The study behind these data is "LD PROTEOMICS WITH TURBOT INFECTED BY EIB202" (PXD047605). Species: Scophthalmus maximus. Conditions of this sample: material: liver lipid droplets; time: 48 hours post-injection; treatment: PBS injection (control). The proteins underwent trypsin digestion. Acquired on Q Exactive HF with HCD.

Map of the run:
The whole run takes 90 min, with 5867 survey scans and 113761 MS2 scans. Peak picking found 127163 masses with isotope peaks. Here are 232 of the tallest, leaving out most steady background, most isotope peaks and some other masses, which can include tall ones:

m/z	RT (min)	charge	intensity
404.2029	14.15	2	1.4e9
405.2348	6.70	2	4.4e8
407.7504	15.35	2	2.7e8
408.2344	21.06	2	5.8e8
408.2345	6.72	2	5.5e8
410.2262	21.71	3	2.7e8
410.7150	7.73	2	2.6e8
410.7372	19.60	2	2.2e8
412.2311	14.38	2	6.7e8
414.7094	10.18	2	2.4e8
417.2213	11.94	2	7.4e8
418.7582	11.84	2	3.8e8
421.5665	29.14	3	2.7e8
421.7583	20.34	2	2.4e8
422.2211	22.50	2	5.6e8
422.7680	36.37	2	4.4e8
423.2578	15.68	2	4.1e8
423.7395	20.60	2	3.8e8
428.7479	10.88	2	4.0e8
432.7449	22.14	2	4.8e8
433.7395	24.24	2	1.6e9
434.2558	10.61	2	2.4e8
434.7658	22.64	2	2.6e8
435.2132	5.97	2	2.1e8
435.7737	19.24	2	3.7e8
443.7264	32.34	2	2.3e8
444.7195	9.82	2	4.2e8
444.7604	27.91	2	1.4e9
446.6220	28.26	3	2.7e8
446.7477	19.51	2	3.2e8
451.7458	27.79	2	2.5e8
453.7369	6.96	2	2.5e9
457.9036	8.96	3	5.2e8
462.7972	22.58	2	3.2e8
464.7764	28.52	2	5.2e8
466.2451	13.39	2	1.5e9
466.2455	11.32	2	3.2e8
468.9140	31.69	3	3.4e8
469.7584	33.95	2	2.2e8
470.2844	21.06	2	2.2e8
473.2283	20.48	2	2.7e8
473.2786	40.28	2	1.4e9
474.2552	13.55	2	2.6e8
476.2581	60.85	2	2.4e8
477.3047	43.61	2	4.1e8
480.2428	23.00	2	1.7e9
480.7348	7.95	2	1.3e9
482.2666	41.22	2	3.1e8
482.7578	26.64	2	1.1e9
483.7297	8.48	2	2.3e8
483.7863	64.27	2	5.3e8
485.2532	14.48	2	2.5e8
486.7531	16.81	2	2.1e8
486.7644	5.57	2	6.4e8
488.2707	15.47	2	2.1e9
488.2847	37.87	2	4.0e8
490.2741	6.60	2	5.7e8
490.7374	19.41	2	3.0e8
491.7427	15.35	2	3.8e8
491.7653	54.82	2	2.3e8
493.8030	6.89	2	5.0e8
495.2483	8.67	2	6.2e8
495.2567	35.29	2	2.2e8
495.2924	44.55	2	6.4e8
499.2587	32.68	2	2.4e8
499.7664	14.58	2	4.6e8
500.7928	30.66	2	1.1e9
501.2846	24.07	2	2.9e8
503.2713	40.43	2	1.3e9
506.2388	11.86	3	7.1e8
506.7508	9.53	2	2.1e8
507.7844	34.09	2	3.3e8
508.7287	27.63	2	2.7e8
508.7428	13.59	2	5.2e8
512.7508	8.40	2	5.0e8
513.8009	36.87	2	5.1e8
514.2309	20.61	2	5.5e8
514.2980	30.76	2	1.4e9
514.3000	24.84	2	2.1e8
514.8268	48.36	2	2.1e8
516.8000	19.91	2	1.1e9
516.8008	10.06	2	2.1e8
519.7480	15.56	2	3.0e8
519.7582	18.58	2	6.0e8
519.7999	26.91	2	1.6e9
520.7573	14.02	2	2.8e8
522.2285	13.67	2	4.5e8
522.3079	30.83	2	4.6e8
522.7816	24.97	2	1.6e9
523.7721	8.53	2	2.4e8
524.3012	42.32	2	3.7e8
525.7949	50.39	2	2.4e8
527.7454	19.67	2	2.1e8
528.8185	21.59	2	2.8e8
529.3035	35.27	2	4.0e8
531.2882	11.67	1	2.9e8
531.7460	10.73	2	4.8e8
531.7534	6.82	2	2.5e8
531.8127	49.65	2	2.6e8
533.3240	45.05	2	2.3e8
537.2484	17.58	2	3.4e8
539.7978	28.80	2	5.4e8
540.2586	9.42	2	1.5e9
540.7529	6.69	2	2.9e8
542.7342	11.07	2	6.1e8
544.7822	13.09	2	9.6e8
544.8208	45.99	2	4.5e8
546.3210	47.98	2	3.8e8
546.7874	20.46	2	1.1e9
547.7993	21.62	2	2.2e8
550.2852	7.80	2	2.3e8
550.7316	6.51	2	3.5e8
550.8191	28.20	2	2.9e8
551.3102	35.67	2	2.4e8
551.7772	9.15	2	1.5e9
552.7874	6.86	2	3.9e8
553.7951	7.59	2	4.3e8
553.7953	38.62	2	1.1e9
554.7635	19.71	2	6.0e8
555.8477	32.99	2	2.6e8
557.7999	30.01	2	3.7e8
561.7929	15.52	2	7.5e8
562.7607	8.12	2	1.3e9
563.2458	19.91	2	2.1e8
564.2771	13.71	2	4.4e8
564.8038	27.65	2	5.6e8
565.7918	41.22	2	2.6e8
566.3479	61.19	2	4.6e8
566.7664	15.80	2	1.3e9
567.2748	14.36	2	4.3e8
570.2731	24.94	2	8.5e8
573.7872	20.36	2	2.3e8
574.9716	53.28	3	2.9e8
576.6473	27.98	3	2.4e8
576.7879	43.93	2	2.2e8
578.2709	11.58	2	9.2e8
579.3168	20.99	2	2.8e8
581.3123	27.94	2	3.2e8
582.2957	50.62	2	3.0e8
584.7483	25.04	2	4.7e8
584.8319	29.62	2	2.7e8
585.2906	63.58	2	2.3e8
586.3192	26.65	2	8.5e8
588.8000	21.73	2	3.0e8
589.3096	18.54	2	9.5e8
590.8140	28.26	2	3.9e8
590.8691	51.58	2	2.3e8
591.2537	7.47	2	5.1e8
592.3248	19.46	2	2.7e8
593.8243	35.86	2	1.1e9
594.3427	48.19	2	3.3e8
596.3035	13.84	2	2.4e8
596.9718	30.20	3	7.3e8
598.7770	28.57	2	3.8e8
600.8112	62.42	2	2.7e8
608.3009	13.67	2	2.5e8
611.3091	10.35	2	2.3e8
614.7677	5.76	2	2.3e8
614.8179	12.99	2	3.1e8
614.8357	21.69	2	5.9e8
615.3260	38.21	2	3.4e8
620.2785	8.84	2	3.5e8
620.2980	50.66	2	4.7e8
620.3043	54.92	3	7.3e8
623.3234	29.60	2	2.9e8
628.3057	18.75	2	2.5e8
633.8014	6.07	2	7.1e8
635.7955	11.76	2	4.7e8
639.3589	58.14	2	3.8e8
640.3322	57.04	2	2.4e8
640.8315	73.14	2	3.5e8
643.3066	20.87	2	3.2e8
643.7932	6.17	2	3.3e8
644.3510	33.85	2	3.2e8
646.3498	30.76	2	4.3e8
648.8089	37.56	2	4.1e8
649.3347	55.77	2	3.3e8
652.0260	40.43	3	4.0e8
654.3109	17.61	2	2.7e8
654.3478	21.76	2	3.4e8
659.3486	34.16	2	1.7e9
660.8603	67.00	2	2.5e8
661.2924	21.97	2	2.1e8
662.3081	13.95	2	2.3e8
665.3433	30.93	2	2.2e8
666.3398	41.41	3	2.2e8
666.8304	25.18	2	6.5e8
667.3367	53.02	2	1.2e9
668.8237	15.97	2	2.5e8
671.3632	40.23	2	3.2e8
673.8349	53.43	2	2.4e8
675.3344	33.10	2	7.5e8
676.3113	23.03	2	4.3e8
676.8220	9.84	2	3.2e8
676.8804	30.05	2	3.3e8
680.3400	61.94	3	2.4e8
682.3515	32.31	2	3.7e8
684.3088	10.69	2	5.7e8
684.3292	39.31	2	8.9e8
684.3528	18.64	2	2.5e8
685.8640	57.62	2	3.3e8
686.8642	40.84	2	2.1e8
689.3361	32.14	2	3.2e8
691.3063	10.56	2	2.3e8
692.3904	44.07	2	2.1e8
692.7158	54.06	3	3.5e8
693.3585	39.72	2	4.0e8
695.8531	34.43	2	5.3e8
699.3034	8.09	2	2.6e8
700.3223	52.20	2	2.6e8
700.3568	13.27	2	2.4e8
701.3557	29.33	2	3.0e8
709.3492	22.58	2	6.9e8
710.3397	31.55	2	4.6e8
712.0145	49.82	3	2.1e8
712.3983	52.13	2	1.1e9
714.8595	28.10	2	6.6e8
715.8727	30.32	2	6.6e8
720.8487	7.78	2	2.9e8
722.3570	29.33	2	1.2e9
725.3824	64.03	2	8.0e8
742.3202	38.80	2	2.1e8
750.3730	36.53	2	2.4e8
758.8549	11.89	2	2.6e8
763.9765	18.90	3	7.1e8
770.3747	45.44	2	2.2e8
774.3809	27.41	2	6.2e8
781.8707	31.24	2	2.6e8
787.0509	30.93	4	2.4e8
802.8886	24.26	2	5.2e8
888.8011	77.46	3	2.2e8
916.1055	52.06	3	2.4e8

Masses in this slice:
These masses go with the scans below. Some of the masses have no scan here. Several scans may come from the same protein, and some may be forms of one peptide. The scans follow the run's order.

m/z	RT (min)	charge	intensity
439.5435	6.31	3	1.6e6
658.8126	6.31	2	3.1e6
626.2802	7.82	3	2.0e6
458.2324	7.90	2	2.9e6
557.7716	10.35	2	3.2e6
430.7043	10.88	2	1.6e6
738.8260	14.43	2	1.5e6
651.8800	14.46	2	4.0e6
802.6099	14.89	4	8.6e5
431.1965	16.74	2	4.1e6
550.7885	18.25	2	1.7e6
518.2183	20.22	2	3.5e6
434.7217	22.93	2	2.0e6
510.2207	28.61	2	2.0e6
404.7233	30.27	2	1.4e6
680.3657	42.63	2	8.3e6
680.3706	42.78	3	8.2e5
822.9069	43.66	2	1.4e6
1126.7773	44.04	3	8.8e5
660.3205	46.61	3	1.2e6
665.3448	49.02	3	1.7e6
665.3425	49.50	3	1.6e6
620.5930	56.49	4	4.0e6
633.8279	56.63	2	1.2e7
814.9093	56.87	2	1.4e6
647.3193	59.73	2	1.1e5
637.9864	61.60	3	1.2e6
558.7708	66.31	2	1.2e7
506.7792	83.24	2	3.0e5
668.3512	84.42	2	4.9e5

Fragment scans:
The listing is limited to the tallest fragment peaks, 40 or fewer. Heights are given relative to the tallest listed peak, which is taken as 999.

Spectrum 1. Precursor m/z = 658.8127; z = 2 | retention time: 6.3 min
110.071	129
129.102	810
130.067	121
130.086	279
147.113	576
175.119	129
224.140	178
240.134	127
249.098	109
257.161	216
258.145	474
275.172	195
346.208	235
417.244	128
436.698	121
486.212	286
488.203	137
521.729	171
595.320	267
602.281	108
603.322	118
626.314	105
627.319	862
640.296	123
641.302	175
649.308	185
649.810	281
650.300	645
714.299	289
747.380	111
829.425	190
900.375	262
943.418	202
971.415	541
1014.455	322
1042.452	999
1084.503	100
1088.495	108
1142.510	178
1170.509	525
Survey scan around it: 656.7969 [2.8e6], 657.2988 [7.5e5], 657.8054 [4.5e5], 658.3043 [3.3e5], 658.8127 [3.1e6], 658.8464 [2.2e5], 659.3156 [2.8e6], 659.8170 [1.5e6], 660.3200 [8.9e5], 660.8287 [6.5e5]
Peak assignments: 147.113: y1 +K | 275.172: y2 +Q | 346.208: y3 +A | 417.244: y4 +A | 603.322: y5 +W | 829.425: y7 +PE | 488.203: b4 | 714.299: b6 +PE | 900.375: b7 +W | 971.415: b8 +A | 486.212: b8++ | 1042.452: b9 +A | 521.729: b9++ | 1170.509: b10 +Q | 129.102: y1-H2O | 130.086: y1-NH3 | 257.161: y2-H2O | 258.145: y2-NH3 | 943.418: a8 | 1014.455: a9 | 1142.510: a10 | 649.810: parent-H2O++ | 650.300: parent-NH3++
Possible peptides: {"GNC(cam)RPEWAAQK": 0.99}

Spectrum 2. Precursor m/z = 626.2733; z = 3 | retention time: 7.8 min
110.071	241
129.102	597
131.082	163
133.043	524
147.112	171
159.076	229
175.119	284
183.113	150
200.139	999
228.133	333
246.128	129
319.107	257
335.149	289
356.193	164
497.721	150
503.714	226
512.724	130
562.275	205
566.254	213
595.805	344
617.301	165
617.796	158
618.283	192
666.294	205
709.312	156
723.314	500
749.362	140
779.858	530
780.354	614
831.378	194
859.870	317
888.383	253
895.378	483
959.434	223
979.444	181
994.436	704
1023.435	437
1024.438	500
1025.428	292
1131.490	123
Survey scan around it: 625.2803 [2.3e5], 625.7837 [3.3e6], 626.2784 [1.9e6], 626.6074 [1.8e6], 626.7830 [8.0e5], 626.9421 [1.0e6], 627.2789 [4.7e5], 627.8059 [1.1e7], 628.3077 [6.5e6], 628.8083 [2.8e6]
Peak assignments: 175.119: y1 +R | 994.436: y8 | 497.721: y8++ | 1131.490: y9 +H | 566.254: y9++ | 666.294: y11++ +AE | 723.314: y12++ +N | 779.858: y13++ +L | 859.870: y14++ +C(cam) | 888.383: y15++ +G | 159.076: b2 +TG | 319.107: b3 +C(cam) | 131.082: a2 | 110.071: imm. H | 133.043: imm. C(cam)
Possible peptides: {"TGC(cam)LNAEHPDSYGHYR": 0.99}
Probable second peptide in the scan: NLQDAM(ox)QVC(cam)R/2 at m/z 625.78, with 228.133: b2 | 335.149: y2 | 356.193: b3 | 562.275: y4 | 709.312: y5 | 780.354: y6 | 895.378: y7 | 1023.435: y8

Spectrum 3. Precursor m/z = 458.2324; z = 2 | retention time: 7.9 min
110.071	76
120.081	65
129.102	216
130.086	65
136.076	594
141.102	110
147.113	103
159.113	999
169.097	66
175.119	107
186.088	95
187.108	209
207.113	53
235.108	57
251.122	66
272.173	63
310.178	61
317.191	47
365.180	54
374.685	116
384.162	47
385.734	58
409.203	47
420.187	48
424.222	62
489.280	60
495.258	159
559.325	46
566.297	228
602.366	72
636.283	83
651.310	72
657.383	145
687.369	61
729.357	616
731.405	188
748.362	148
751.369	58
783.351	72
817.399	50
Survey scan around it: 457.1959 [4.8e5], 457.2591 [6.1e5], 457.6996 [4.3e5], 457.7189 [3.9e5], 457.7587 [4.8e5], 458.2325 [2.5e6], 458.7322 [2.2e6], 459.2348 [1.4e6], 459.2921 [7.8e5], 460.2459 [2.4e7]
Peak assignments: 147.113: y1 +K | 310.178: y2 +Y | 424.222: y3 +N | 495.258: y4 +A | 566.297: y5 +A | 729.357: y6 +Y | 365.180: y6++ | 187.108: b2 +SV | 129.102: y1-H2O | 130.086: y1-NH3 | 169.097: b2-H2O | 159.113: a2 | 186.088: internal AN | 207.113: internal YA-CO | 235.108: internal YA | 420.187: internal YAAN | 136.076: imm. Y
Possible peptides: {"SVYAANYK": 0.99}

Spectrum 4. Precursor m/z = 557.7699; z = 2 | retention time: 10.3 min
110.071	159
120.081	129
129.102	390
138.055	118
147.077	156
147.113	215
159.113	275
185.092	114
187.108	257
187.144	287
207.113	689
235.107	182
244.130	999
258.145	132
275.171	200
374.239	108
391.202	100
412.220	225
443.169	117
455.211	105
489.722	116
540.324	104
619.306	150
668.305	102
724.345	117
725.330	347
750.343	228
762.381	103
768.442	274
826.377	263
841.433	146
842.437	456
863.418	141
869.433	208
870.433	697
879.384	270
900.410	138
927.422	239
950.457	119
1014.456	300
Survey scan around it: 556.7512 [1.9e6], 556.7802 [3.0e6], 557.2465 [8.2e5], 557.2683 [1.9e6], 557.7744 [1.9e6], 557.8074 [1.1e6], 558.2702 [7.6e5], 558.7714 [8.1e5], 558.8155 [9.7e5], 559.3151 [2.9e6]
Peak assignments: 147.113: y1 +K | 668.305: y5 | 725.330: y6 +G | 826.377: y7 +T | 927.422: y8 +T | 1014.456: y9 +S | 187.108: b2 +VS | 129.102: y1-H2O | 762.381: y7-CH4SO | 455.211: y8-H2O++ | 950.457: y9-CH4SO | 159.113: a2
Possible peptides: {"VSTTGWM(ox)STK picked at isotope +1": 0.95}

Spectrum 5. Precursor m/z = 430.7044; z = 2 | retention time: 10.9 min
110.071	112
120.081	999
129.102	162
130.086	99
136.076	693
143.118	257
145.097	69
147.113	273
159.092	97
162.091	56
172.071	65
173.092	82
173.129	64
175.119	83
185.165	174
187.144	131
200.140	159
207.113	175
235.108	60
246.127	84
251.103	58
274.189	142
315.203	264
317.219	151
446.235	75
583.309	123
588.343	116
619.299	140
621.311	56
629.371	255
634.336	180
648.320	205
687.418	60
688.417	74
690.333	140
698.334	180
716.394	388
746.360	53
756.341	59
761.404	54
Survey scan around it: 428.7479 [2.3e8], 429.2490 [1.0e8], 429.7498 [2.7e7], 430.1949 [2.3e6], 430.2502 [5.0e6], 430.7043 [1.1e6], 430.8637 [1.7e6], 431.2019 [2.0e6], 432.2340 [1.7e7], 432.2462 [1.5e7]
Peak assignments: 175.119: y1 +R | 274.189: y2 +V | 446.235: y4 +GD | 746.360: y7 +GGW | 172.071: b2 +NG | 159.092: imm. W
Possible peptides: {"NGGWGDVR": 0.90}

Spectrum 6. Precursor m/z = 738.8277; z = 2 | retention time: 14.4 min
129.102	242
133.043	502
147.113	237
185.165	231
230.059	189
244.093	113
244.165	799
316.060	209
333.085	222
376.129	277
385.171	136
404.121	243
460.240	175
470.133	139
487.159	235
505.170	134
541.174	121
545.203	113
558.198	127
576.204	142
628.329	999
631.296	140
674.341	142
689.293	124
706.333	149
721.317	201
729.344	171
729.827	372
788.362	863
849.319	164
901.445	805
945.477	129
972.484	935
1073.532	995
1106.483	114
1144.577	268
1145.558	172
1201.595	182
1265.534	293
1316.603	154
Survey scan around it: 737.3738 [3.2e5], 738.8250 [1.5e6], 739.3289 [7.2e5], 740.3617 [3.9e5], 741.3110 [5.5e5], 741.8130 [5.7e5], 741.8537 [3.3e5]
Peak assignments: 147.113: y1 +K | 244.165: y2 +P | 460.240: y4 +SE | 628.329: y6 +PA | 788.362: y7 +C(cam) | 901.445: y8 +L | 972.484: y9 +A | 1073.532: y10 +T | 1144.577: y11 +A | 1201.595: y12 +G | 1316.603: y13 +N(deam) | 333.085: b3 +C(cam)N(deam)G | 404.121: b4 +A | 505.170: b5 +T | 576.204: b6 +A | 689.293: b7 +L | 849.319: b8 +C(cam) | 129.102: y1-H2O | 316.060: b3-NH3 | 487.159: b5-H2O | 558.198: b6-H2O | 133.043: a1 | 376.129: a4 | 729.827: parent-H2O++ | 244.093: internal N(deam)GA | 385.171: internal PASE
Possible peptides: {"C(cam)N(deam)GATALC(cam)PASEPK": 0.99}

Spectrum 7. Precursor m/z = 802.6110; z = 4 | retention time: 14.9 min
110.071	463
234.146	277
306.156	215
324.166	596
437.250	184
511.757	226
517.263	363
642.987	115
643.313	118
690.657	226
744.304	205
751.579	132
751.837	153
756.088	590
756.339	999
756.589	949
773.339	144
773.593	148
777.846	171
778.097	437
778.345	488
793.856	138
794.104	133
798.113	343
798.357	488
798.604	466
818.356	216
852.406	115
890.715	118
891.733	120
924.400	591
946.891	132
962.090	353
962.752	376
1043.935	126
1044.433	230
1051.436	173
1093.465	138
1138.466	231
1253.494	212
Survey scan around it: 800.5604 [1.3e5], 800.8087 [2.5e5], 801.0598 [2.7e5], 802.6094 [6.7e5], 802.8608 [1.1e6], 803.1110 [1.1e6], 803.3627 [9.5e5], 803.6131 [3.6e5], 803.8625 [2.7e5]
Peak assignments: 234.146: y2 +SK | 517.263: y5 +PGE | 778.345: y7 +C(cam)T | 1051.436: y10 +GSE | 1138.466: y11 +S | 1253.494: y12 +D | 744.304: y14++ +PH | 946.891: y18++ | 1043.935: y20++ +GH | 1093.465: y21++ +V | 890.715: y25+++ | 924.400: y26+++ +T | 962.090: y27+++ +I | 756.088: y28++++ +H | 777.846: y29++++ +S | 324.166: b3 +VSH | 437.250: b4 +I | 511.757: b9++ | 690.657: b19+++ | 306.156: b3-H2O | 852.406: b16-NH3++ | 798.113: parent-H2O++++ | 798.357: parent-NH3++++ | 110.071: imm. H | 756.339: y28++++ isotope | 756.589: y28++++ 2nd isotope | 778.097: y29++++ isotope | 798.604: parent-NH3++++ isotope | 1044.433: y20++ isotope
Possible peptides: {"VSHITFAHEVGHNFGSPHDSGSEC(cam)TPGESK": 0.90}

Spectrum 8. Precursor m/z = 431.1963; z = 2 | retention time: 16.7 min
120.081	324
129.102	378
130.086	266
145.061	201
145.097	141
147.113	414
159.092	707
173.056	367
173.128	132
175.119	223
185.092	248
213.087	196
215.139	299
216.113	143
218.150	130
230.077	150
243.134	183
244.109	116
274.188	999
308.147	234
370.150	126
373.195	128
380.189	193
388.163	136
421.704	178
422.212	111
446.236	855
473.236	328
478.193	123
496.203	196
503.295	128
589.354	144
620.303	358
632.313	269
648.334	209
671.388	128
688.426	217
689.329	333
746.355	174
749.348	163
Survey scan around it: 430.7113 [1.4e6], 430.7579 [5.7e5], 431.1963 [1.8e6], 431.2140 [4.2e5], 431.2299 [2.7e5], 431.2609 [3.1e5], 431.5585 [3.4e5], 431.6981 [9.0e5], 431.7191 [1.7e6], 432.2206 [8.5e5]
Compared with scan 5, this peptide measures about 0.98 Da heavier. The peaks in common include that scan's y1, y2, y4 and y7. Moved by the same mass: scan 5's b2 to 173.056.
Peak assignments: 175.119: y1 +R | 274.188: y2 +V | 446.236: y4 +GD | 632.313: y5 +W | 689.329: y6 +G | 746.355: y7 +G | 173.056: b2 +N(deam)G | 230.077: b3 +G | 308.147: y5-NH3++ | 145.061: a2 | 216.113: internal GW-CO | 244.109: internal GW | 159.092: imm. W
Possible peptides: {"N(deam)GGWGDVR": 0.99}

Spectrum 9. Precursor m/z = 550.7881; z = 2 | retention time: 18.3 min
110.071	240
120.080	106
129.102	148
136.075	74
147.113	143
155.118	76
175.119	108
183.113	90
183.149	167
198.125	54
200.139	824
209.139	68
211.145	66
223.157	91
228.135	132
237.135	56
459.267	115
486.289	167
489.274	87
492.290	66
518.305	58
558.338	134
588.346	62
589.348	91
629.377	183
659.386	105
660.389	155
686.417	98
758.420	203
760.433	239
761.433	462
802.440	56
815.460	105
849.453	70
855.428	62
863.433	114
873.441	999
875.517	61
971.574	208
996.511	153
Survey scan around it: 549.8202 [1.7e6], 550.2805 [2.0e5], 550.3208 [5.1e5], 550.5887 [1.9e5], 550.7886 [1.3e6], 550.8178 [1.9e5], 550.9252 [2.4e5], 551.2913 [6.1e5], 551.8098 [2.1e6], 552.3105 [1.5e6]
Peak assignments: 175.119: y1 +R | 459.267: y4 +NAV | 558.338: y5 +V | 629.377: y6 +A | 758.420: y7 +E | 873.441: y8 +D | 228.135: b2 +NI | 855.428: y8-H2O | 200.139: a2
Possible peptides: {"NIDEAVNAVR": 0.99}

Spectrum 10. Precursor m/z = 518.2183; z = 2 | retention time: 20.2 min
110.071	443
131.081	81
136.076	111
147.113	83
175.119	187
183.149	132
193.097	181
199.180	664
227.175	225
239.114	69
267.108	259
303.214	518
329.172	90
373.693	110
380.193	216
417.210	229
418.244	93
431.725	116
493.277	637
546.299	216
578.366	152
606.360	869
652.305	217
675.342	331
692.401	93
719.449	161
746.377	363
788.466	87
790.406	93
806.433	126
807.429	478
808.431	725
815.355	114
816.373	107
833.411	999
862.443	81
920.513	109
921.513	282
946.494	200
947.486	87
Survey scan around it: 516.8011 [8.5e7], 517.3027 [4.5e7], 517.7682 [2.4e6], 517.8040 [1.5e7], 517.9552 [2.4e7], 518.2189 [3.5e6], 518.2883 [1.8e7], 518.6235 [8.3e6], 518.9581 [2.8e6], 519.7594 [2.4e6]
Peak assignments: 147.113: y1 +K | 815.355: y6 | 193.097: a2 | 136.076: imm. Y
Possible peptides: {"GYC(cam)DVFM(ox)K": 0.25}
Probable second peptide in the scan: HEILLISAEQDKR/3 at m/z 517.95, with 175.119: y1 | 267.108: b2 | 303.214: y2 | 380.193: b3 | 418.244: y3 | 493.277: b4 | 546.299: y4 | 606.360: b5 | 675.342: y5 | 719.449: b6 | 746.377: y6 | 833.411: y7 | 946.494: y8

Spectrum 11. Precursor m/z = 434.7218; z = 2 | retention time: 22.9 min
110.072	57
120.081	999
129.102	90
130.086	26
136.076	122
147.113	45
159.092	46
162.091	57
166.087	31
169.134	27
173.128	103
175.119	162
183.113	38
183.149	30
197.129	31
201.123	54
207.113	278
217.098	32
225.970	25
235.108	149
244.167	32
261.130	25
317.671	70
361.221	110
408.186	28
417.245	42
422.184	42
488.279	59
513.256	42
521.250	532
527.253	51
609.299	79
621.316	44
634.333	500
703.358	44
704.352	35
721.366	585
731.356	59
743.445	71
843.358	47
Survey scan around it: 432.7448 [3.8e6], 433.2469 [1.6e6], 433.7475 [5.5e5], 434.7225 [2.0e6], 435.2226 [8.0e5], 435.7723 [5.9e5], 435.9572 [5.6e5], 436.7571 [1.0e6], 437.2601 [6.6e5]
Peak assignments: 175.119: y1 +R | 361.221: y3 +SV | 521.250: y4 +C(cam) | 261.130: y4++ | 634.333: y5 +I | 317.671: y5++ | 721.366: y6 +S | 235.108: b2 +FS | 703.358: y6-H2O | 217.098: b2-H2O | 207.113: a2 | 173.128: internal SI-CO | 183.113: internal SI-H2O | 201.123: internal SI | 120.081: imm. F
Possible peptides: {"FSIC(cam)SVR": 0.85}

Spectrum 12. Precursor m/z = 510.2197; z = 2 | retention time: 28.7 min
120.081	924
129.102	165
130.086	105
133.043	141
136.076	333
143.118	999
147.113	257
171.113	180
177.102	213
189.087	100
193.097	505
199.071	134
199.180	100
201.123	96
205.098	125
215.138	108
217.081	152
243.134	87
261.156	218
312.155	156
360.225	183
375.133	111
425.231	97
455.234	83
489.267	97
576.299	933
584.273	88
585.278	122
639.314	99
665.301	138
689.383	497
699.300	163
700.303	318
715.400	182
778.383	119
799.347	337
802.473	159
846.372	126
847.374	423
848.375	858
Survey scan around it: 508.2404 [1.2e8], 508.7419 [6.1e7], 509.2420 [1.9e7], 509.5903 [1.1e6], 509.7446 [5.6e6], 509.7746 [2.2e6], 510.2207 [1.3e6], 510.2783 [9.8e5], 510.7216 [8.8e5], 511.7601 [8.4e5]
Peak assignments: 147.113: y1 +K | 639.314: y5 | 799.347: y6 +C(cam) | 129.102: y1-H2O | 130.086: y1-NH3 | 193.097: a2 | 375.133: internal C(cam)DV | 120.081: imm. F | 133.043: imm. C(cam) | 136.076: imm. Y
Possible peptides: {"GYC(cam)DVFMK": 0.75}
Probable second peptide in the scan: ESLLSEVGGK/2 at m/z 509.77, with 217.081: b2 | 261.156: y3 | 360.225: y4 | 489.267: y5 | 576.299: y6 | 689.383: y7 | 802.473: y8

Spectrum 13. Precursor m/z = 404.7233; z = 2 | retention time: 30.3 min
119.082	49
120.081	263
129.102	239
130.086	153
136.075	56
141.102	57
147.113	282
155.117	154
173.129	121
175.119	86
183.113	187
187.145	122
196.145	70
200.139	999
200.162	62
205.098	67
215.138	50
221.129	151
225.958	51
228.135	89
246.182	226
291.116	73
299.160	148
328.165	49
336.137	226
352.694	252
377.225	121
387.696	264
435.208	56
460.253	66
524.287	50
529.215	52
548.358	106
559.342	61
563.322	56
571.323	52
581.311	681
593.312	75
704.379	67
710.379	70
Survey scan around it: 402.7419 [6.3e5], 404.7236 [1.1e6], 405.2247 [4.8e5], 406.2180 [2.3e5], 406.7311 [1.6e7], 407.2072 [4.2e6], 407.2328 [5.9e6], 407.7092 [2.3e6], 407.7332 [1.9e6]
Peak assignments: 147.113: y1 +K | 246.182: y2 +V | 377.225: y3 +M | 524.287: y4 +F | 581.311: y5 +G | 228.135: b2 +NI | 129.102: y1-H2O | 130.086: y1-NH3 | 200.139: a2 | 205.098: internal GF | 336.137: internal GFM | 435.208: internal GFMV | 120.081: imm. F
Possible peptides: {"NIGFMVK": 0.99}

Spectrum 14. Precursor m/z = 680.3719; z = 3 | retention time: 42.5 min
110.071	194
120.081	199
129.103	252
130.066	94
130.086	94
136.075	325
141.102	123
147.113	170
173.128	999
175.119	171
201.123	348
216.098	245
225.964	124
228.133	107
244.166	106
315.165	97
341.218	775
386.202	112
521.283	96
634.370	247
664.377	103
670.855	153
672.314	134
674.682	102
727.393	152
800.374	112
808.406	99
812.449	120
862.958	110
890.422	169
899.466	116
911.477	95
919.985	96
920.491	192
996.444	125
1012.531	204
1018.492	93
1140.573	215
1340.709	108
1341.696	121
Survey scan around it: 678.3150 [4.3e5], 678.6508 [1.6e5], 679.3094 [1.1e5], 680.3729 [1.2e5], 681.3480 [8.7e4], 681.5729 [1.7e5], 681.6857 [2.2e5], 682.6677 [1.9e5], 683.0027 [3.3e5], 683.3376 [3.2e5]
Peak assignments: 147.113: y1 +K | 244.166: y2 +P | 341.218: y3 +P | 664.377: y6 +SHV | 1012.531: y9 +NYA | 1140.573: y10 +Q | 1340.709: y12 +TV | 670.855: y12++ | 727.393: y13++ +I | 812.449: y15++ +GI | 862.958: y16++ +T | 919.985: y17++ +N | 201.123: b2 +SL | 315.165: b3 +N | 129.103: y1-H2O | 130.086: y1-NH3 | 911.477: y17-NH3++ | 173.128: a2 | 674.682: parent-NH3+++ | 216.098: internal NT | 228.133: internal LN | 386.202: internal LNTG | 110.071: imm. H | 136.075: imm. Y | 920.491: y17++ isotope
Possible peptides: {"SLNTGIITVQNYASHVPPK": 0.99}

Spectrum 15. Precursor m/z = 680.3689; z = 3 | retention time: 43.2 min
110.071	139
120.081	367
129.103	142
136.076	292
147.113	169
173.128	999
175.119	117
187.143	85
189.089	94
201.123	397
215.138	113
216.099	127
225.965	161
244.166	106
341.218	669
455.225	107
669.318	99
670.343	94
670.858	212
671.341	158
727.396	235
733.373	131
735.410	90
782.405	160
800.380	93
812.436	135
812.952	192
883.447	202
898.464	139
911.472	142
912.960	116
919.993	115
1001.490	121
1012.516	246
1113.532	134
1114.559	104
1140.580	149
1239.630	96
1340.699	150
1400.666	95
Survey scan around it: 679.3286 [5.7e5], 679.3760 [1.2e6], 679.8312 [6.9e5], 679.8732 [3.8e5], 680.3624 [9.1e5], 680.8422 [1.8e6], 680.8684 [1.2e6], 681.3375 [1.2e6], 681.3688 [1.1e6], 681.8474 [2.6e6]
Same precursor as scan 14. Recurring here: scan 14's y3, y9, y10, y12, y12++, y13++, y15++ and y17++.
Peak assignments: 147.113: y1 +K | 244.166: y2 +P | 341.218: y3 +P | 735.410: y7 | 898.464: y8 +Y | 1012.516: y9 +N | 1140.580: y10 +Q | 1239.630: y11 +V | 1340.699: y12 +T | 670.858: y12++ | 727.396: y13++ +I | 812.436: y15++ +GI | 919.993: y17++ +NT | 201.123: b2 +SL | 129.103: y1-H2O | 911.472: y17-NH3++ | 455.225: b5-H2O | 173.128: a2 | 187.143: internal IT-CO | 215.138: internal IT | 216.099: internal NT | 110.071: imm. H | 136.076: imm. Y
Possible peptides: {"SLNTGIITVQNYASHVPPK": 0.99}

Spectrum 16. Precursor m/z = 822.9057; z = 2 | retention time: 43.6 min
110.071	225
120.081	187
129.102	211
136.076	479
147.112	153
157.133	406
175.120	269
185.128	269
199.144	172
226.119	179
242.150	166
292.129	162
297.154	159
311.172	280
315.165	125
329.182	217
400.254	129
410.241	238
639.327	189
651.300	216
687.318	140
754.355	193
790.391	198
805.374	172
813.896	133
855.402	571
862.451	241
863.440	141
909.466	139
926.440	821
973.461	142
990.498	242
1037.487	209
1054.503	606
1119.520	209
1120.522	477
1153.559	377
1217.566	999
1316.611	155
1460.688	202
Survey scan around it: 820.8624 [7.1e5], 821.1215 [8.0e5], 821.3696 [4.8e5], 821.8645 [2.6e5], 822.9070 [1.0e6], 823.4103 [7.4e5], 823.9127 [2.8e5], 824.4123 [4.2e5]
Peak assignments: 175.120: y1 +R | 639.327: y5 | 754.355: y6 +D | 855.402: y7 +T | 926.440: y8 +A | 1054.503: y9 +Q | 1217.566: y10 +Y | 1460.688: y13 +GSV | 185.128: b2 +AI | 242.150: b3 +G | 329.182: b4 +S | 1153.559: b11 | 990.498: y9-CH4SO | 311.172: b4-H2O | 410.241: b5-H2O | 157.133: a2 | 813.896: parent-H2O++ | 292.129: internal YQ | 120.081: imm. F | 136.076: imm. Y
Possible peptides: {"AIGSVYQATDFM(ox)GIR": 0.99}

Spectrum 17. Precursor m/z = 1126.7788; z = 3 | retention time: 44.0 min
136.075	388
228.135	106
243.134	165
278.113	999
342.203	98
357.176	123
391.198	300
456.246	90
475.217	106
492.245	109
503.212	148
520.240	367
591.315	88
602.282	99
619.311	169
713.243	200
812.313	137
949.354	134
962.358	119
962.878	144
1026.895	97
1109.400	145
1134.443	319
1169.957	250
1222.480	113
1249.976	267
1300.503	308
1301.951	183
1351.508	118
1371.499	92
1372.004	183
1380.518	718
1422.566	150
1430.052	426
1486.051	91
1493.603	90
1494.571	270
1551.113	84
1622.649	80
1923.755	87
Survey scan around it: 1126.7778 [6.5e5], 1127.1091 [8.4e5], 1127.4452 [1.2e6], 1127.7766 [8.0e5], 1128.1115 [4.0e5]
Peak assignments: 713.243: y5 | 812.313: y6 +V | 1109.400: y8 +C(cam)H | 1222.480: y9 +L | 1422.566: y11 +AE | 1493.603: y12 +A | 1622.649: y13 +E | 1923.755: y16 +GED | 1026.895: y17++ +E | 1134.443: y19++ +SQ | 1169.957: y20++ +A | 1249.976: y21++ +C(cam) | 1300.503: y22++ +T | 1380.518: y23++ +C(cam) | 1430.052: y24++ +V | 1494.571: y25++ +E | 1551.113: y26++ +L | 278.113: b2 +YN | 391.198: b3 +L | 520.240: b4 +E | 619.311: b5 +V | 1371.499: y23-H2O++ | 1372.004: y23-NH3++ | 1486.051: y25-NH3++ | 503.212: b4-NH3 | 602.282: b5-NH3 | 492.245: a4 | 591.315: a5 | 228.135: internal NL | 243.134: internal LE | 342.203: internal LEV | 357.176: internal NLE | 456.246: internal NLEV | 136.075: imm. Y
Possible peptides: {"YNLEVC(cam)TC(cam)ASQEGEDEAAELC(cam)HVC(cam)C(cam)MDK": 0.99}

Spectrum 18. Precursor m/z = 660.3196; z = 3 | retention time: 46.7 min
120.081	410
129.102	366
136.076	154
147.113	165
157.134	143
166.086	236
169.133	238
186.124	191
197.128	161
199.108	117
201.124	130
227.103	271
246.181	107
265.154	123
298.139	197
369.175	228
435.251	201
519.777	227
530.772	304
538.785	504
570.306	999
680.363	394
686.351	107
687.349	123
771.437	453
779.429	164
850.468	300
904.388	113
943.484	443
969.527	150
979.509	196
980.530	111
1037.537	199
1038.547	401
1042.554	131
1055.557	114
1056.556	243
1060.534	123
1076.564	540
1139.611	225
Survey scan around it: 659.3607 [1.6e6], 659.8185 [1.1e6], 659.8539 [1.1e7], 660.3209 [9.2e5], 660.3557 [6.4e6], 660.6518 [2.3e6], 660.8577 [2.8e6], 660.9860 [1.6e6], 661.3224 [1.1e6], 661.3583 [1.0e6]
Peak assignments: none made
Possible peptides: unknown

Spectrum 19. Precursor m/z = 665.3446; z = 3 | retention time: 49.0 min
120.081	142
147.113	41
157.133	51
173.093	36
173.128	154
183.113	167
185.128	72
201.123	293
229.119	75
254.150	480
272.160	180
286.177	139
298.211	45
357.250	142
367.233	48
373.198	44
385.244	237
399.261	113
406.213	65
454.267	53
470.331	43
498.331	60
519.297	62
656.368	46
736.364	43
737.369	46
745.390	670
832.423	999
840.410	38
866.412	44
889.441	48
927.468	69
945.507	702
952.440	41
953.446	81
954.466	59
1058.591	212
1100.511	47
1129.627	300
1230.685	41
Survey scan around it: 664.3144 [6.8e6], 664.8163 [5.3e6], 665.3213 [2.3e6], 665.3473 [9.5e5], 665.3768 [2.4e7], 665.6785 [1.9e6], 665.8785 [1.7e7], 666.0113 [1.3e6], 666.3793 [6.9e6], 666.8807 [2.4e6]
Peak assignments: 147.113: y1 +K | 840.410: y8 | 927.468: y9 +S | 954.466: b9 | 120.081: imm. F
Possible peptides: {"HGFFPPSLALSGAEAVEHK": 0.60}
Probable second peptide in the scan: VTALLSPELC(cam)VK/2 at m/z 665.38, with 201.123: b2 | 272.160: b3 | 385.244: b4 | 406.213: y3 | 498.331: b5 | 519.297: y4 | 745.390: y6 | 832.423: y7 | 945.507: y8 | 1058.591: y9 | 1129.627: y10

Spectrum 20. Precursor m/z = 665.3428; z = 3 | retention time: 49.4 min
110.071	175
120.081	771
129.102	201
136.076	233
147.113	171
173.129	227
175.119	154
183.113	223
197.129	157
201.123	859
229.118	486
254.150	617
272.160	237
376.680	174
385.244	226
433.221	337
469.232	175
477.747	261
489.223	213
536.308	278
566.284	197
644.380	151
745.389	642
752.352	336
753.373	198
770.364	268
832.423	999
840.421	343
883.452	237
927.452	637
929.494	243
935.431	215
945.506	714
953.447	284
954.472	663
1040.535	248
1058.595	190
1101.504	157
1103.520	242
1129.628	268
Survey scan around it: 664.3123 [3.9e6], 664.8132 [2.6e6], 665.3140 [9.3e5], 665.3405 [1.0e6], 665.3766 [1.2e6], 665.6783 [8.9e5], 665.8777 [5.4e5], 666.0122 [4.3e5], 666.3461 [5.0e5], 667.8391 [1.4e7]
Peak assignments: 147.113: y1 +K | 840.421: y8 | 927.452: y9 +S | 1040.535: y10 +L | 489.223: b4 | 770.364: b7 +PPS | 883.452: b8 +L | 954.472: b9 +A | 477.747: b9++ | 129.102: y1-H2O | 566.284: y5-NH3 | 752.352: b7-H2O | 376.680: b7-H2O++ | 433.221: b8-H2O++ | 110.071: imm. H | 120.081: imm. F
Possible peptides: {"HGFFPPSLALSGAEAVEHK": 0.90}
Probable second peptide in the scan: VTALLSPELC(cam)VK/2 at m/z 665.38, with 201.123: b2 | 272.160: b3 | 385.244: b4 | 745.389: y6 | 832.423: y7 | 945.506: y8 | 1058.595: y9 | 1129.628: y10

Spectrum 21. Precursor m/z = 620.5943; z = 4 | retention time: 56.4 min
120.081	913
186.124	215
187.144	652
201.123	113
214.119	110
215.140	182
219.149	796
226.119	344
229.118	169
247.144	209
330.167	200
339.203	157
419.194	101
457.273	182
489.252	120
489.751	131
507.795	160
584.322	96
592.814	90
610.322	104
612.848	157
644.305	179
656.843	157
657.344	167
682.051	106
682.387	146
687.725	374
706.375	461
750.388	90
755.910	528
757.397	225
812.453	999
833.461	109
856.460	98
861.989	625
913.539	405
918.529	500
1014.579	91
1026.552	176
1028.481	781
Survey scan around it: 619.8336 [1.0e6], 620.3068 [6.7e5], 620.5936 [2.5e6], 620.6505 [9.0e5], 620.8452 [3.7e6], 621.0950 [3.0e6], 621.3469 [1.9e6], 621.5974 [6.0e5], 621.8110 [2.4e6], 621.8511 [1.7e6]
Peak assignments: 833.461: y6 | 592.814: y9++ +VHD | 656.843: y10++ +Q | 706.375: y11++ +V | 755.910: y12++ +V | 812.453: y13++ +L | 861.989: y14++ +V | 918.529: y15++ +L | 687.725: y17+++ +PQ | 247.144: b2 +FV | 419.194: b4 +GD | 644.305: b6 +PQ | 757.397: b7 +L | 856.460: b8 +V | 219.149: a2 | 226.119: internal PQ | 339.203: internal PQL | 120.081: imm. F | 657.344: y10++ isotope
Possible peptides: {"FVGDPQLVLVVQVHDRPEYLR": 0.99}

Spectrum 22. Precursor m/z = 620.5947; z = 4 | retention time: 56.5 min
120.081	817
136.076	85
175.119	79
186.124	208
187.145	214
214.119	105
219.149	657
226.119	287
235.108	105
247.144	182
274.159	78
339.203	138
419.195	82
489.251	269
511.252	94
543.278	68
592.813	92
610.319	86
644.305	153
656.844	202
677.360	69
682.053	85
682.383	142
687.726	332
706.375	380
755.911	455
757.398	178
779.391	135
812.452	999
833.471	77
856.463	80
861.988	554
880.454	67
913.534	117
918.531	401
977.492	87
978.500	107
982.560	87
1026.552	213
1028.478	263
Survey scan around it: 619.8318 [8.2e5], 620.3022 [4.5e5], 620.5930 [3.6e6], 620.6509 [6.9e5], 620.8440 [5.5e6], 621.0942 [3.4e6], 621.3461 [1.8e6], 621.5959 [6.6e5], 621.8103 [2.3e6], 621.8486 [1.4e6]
Same precursor as scan 21 and at about the same time. The peaks in common include that scan's y9++, y10++, y11++, y12++, y13++, y14++, y15++ and y17+++.
Peak assignments: 175.119: y1 +R | 677.360: y5 | 833.471: y6 +R | 543.278: y8++ +HD | 592.813: y9++ +V | 656.844: y10++ +Q | 706.375: y11++ +V | 755.911: y12++ +V | 812.452: y13++ +L | 861.988: y14++ +V | 918.531: y15++ +L | 982.560: y16++ +Q | 687.726: y17+++ +P | 247.144: b2 +FV | 419.195: b4 +GD | 644.305: b6 +PQ | 757.398: b7 +L | 856.463: b8 +V | 219.149: a2 | 226.119: internal PQ | 339.203: internal PQL | 120.081: imm. F | 136.076: imm. Y
Possible peptides: {"FVGDPQLVLVVQVHDRPEYLR": 0.99}

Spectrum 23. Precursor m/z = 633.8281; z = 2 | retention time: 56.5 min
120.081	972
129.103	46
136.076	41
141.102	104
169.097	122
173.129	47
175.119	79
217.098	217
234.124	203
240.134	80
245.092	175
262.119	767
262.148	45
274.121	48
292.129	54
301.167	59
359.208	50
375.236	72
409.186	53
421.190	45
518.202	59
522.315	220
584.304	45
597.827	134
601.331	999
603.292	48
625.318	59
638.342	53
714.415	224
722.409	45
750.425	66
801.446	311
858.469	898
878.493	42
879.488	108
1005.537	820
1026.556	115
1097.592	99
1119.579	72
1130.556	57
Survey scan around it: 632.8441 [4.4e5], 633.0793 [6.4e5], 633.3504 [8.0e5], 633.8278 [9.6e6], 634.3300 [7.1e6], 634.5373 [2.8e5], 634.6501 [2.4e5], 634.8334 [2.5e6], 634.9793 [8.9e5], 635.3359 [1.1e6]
Peak assignments: 175.119: y1 +R | 262.148: y2 +S | 375.236: y3 +L | 601.331: y5 +PE | 301.167: y5++ | 714.415: y6 +L | 801.446: y7 +S | 858.469: y8 +G | 1005.537: y9 +F | 1119.579: y10 +N | 262.119: b2 +FN | 409.186: b3 +F | 584.304: y5-NH3 | 245.092: b2-NH3 | 234.124: a2 | 625.318: parent-NH3++ | 274.121: internal FGS-H2O | 292.129: internal FGS | 120.081: imm. F
Possible peptides: {"FNFGSLPELSR": 0.99}

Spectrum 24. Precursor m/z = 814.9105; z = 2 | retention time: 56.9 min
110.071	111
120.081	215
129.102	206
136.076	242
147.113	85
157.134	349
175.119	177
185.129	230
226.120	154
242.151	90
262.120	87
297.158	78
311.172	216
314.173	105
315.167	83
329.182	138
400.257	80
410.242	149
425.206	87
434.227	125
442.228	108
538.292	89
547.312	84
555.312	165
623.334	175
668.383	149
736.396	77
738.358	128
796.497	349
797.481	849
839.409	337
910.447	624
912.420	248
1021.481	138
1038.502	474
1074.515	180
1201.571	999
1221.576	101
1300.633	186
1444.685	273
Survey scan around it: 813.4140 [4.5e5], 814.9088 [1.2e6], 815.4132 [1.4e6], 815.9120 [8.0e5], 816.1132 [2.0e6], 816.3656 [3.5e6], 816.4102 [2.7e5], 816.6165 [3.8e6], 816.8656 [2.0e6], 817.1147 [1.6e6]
Relative to scan 16, this peptide measures about 15.99 Da lighter. Recurring here: that scan's b2, b3, b4 and y1. Moved by the same mass: scan 16's y5 to 623.334, y6 to 738.358, y7 to 839.409, y8 to 910.447, y9 to 1038.502.
Peak assignments: 175.119: y1 +R | 623.334: y5 | 738.358: y6 +D | 839.409: y7 +T | 910.447: y8 +A | 1038.502: y9 +Q | 1201.571: y10 +Y | 1300.633: y11 +V | 1444.685: y13 +GS | 185.129: b2 +AI | 242.151: b3 +G | 329.182: b4 +S | 1021.481: y9-NH3 | 311.172: b4-H2O | 410.242: b5-H2O | 157.134: a2 | 120.081: imm. F | 136.076: imm. Y
Possible peptides: {"AIGSVYQATDFMGIR": 0.99}

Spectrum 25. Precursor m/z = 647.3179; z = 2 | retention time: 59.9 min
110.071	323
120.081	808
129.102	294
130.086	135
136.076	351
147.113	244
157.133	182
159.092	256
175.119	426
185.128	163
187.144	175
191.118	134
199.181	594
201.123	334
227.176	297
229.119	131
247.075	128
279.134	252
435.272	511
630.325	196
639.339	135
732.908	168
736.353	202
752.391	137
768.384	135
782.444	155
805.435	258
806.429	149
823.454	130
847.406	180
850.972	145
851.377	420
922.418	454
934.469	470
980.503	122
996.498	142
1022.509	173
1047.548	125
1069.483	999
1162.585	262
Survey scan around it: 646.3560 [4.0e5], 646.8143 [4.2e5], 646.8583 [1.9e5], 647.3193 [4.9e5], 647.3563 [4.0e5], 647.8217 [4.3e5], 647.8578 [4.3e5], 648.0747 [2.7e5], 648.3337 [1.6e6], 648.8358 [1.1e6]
Peak assignments: none made
Possible peptides: unassigned

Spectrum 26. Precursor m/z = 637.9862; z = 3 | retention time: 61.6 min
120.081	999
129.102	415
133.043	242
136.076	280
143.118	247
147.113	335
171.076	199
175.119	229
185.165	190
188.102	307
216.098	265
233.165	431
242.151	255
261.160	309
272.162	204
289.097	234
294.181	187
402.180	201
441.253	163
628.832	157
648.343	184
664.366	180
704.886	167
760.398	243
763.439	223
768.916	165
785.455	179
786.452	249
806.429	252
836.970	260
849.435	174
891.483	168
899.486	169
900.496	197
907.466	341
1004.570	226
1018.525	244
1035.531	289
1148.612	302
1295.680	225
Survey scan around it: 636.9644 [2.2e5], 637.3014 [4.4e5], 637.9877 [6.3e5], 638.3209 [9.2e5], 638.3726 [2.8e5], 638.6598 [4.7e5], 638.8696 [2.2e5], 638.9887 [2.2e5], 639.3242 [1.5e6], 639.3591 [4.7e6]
Peak assignments: 147.113: y1 +K | 294.181: y2 +F | 441.253: y3 +F | 907.466: y7 | 1035.531: y8 +Q | 1148.612: y9 +I | 1295.680: y10 +F | 648.343: y10++ | 704.886: y11++ +L | 768.916: y12++ +Q | 216.098: b2 +NT | 129.102: y1-H2O | 760.398: y12-NH3++ | 188.102: a2 | 233.165: internal LF-CO | 242.151: internal QL | 261.160: internal LF | 289.097: internal C(cam)Q | 402.180: internal C(cam)QL | 120.081: imm. F | 133.043: imm. C(cam)
Possible peptides: {"NTC(cam)QLFIQTDHLFFK": 0.99}

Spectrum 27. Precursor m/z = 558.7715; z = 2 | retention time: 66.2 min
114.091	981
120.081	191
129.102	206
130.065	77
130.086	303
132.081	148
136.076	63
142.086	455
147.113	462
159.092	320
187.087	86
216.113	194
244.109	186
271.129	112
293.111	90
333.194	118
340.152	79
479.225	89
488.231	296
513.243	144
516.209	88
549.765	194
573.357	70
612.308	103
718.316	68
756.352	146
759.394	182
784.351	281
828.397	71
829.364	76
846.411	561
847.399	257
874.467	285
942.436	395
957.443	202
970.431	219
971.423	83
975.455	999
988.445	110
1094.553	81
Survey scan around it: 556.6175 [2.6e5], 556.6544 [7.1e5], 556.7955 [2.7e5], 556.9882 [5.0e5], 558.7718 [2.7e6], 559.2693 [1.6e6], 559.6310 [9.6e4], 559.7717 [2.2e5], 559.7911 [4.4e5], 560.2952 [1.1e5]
Peak assignments: none made
Possible peptides: no confident match

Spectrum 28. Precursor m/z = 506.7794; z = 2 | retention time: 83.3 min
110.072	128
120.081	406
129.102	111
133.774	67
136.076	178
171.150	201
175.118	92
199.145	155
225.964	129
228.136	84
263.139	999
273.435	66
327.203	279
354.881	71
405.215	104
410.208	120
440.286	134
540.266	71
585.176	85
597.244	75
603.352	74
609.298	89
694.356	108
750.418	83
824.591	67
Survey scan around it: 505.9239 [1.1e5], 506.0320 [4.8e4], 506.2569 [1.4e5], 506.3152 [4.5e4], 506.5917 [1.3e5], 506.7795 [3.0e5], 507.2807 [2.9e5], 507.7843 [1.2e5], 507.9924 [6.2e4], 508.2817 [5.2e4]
Peak assignments: 263.139: y2 +PF | 410.208: y3 +F | 199.145: b2 +VV | 327.203: b3 +Q | 440.286: b4 +I | 603.352: b5 +Y | 750.418: b6 +F | 171.150: a2 | 228.136: internal VQ | 405.215: internal QIY | 120.081: imm. F | 136.076: imm. Y
Possible peptides: {"VVQIYFPF": 0.98}

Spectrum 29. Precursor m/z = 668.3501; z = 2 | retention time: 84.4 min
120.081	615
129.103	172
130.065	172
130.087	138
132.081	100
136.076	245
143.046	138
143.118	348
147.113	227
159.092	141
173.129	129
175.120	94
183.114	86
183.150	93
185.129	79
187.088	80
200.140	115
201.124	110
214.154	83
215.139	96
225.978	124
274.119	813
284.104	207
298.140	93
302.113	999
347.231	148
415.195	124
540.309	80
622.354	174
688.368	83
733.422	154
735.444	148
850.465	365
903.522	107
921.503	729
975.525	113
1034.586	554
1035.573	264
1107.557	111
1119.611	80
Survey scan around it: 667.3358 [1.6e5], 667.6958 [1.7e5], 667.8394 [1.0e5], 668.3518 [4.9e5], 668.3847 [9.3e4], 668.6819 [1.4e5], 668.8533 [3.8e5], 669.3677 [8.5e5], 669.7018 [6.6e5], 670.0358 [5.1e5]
Peak assignments: 147.113: y1 +K | 347.231: y3 +LS | 622.354: y5 +FQ | 735.444: y6 +L | 850.465: y7 +D | 921.503: y8 +A | 1034.586: y9 +L | 302.113: b2 +DW | 415.195: b3 +L | 129.103: y1-H2O | 130.087: y1-NH3 | 284.104: b2-H2O | 274.119: a2 | 173.129: internal LS-CO | 183.114: internal LS-H2O | 185.129: internal LA | 201.124: internal LS | 120.081: imm. F | 159.092: imm. W
Possible peptides: {"DWLADLFQLSK": 0.99}

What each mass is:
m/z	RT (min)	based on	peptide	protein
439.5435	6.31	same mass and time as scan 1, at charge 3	GNC(cam)RPEWAAQK	Putative 6-mannosyl-glycoprotein 2-beta-N-acetylglucosaminyltransferase-like (A0A2U9CSU8)
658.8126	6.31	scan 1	GNC(cam)RPEWAAQK	Putative 6-mannosyl-glycoprotein 2-beta-N-acetylglucosaminyltransferase-like (A0A2U9CSU8)
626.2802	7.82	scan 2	TGC(cam)LNAEHPDSYGHYR	Putative 6-mannosyl-glycoprotein 2-beta-N-acetylglucosaminyltransferase-like (A0A2U9CSU8)
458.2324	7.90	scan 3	SVYAANYK	Putative 6-mannosyl-glycoprotein 2-beta-N-acetylglucosaminyltransferase-like (A0A2U9CSU8)
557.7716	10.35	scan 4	VSTTGWM(ox)STK picked at isotope +1	Putative 6-mannosyl-glycoprotein 2-beta-N-acetylglucosaminyltransferase-like (A0A2U9CSU8)
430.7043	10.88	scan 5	NGGWGDVR	Putative 6-mannosyl-glycoprotein 2-beta-N-acetylglucosaminyltransferase-like (A0A2U9CSU8)
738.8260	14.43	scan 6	C(cam)N(deam)GATALC(cam)PASEPK	adam10a
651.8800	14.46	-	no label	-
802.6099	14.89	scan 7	VSHITFAHEVGHNFGSPHDSGSEC(cam)TPGESK	adam10a
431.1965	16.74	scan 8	N(deam)GGWGDVR	Putative 6-mannosyl-glycoprotein 2-beta-N-acetylglucosaminyltransferase-like (A0A2U9CSU8)
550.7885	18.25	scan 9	NIDEAVNAVR	EIF4G2
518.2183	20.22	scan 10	GYC(cam)DVFM(ox)K (only a guess)	adam10a, if the peptide is right
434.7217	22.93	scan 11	FSIC(cam)SVR	a variant or close relative of adam10a
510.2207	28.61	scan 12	GYC(cam)DVFMK (uncertain)	adam10a, if the peptide is right
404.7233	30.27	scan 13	NIGFMVK	adam10a
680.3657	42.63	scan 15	SLNTGIITVQNYASHVPPK	adam10a
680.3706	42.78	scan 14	SLNTGIITVQNYASHVPPK	adam10a
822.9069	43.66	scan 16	AIGSVYQATDFM(ox)GIR	adam10a
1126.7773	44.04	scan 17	YNLEVC(cam)TC(cam)ASQEGEDEAAELC(cam)HVC(cam)C(cam)MDK	adam10a
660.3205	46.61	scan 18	no label	-
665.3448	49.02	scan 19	HGFFPPSLALSGAEAVEHK (uncertain)	Putative 6-mannosyl-glycoprotein 2-beta-N-acetylglucosaminyltransferase-like (A0A2U9CSU8), if the peptide is right
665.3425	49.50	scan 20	HGFFPPSLALSGAEAVEHK	Putative 6-mannosyl-glycoprotein 2-beta-N-acetylglucosaminyltransferase-like (A0A2U9CSU8)
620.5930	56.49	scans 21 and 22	FVGDPQLVLVVQVHDRPEYLR	Putative 6-mannosyl-glycoprotein 2-beta-N-acetylglucosaminyltransferase-like (A0A2U9CSU8)
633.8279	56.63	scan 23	FNFGSLPELSR	Putative 6-mannosyl-glycoprotein 2-beta-N-acetylglucosaminyltransferase-like (A0A2U9CSU8)
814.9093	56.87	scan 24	AIGSVYQATDFMGIR	adam10a
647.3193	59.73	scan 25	no label	-
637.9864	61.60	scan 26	NTC(cam)QLFIQTDHLFFK	a variant or close relative of adam10a
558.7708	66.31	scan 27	no label	-
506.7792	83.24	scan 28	VVQIYFPF	Putative 6-mannosyl-glycoprotein 2-beta-N-acetylglucosaminyltransferase-like (A0A2U9CSU8)
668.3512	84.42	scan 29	DWLADLFQLSK	EIF4G2

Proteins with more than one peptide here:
- Scans 1, 2, 3, 4, 5, 8, 20, 21, 22, 23 and 28: 9 peptides of Putative 6-mannosyl-glycoprotein 2-beta-N-acetylglucosaminyltransferase-like (SMAX5B_008225, A0A2U9CSU8). These scans cover residues 50-68, 77-97, 137-144, 173-188, 272-281, 349-359, 369-387 and 392-399 of its 411 residues. Scan 19 may belong here too.
- Scans 6, 7, 11, 13, 14, 15, 16, 17, 24 and 26: 8 peptides of Disintegrin and metalloproteinase domain-containing protein 10 (adam10a, A0A8D3BZD8) or of its close relatives. Scans 10 and 12 may belong here too.
- Scans 9 and 29: 2 peptides of Eukaryotic translation initiation factor 4 gamma 2 (EIF4G2, A0A8D3BJ62). These scans cover residues 619-628 and 747-757 of its 965 residues.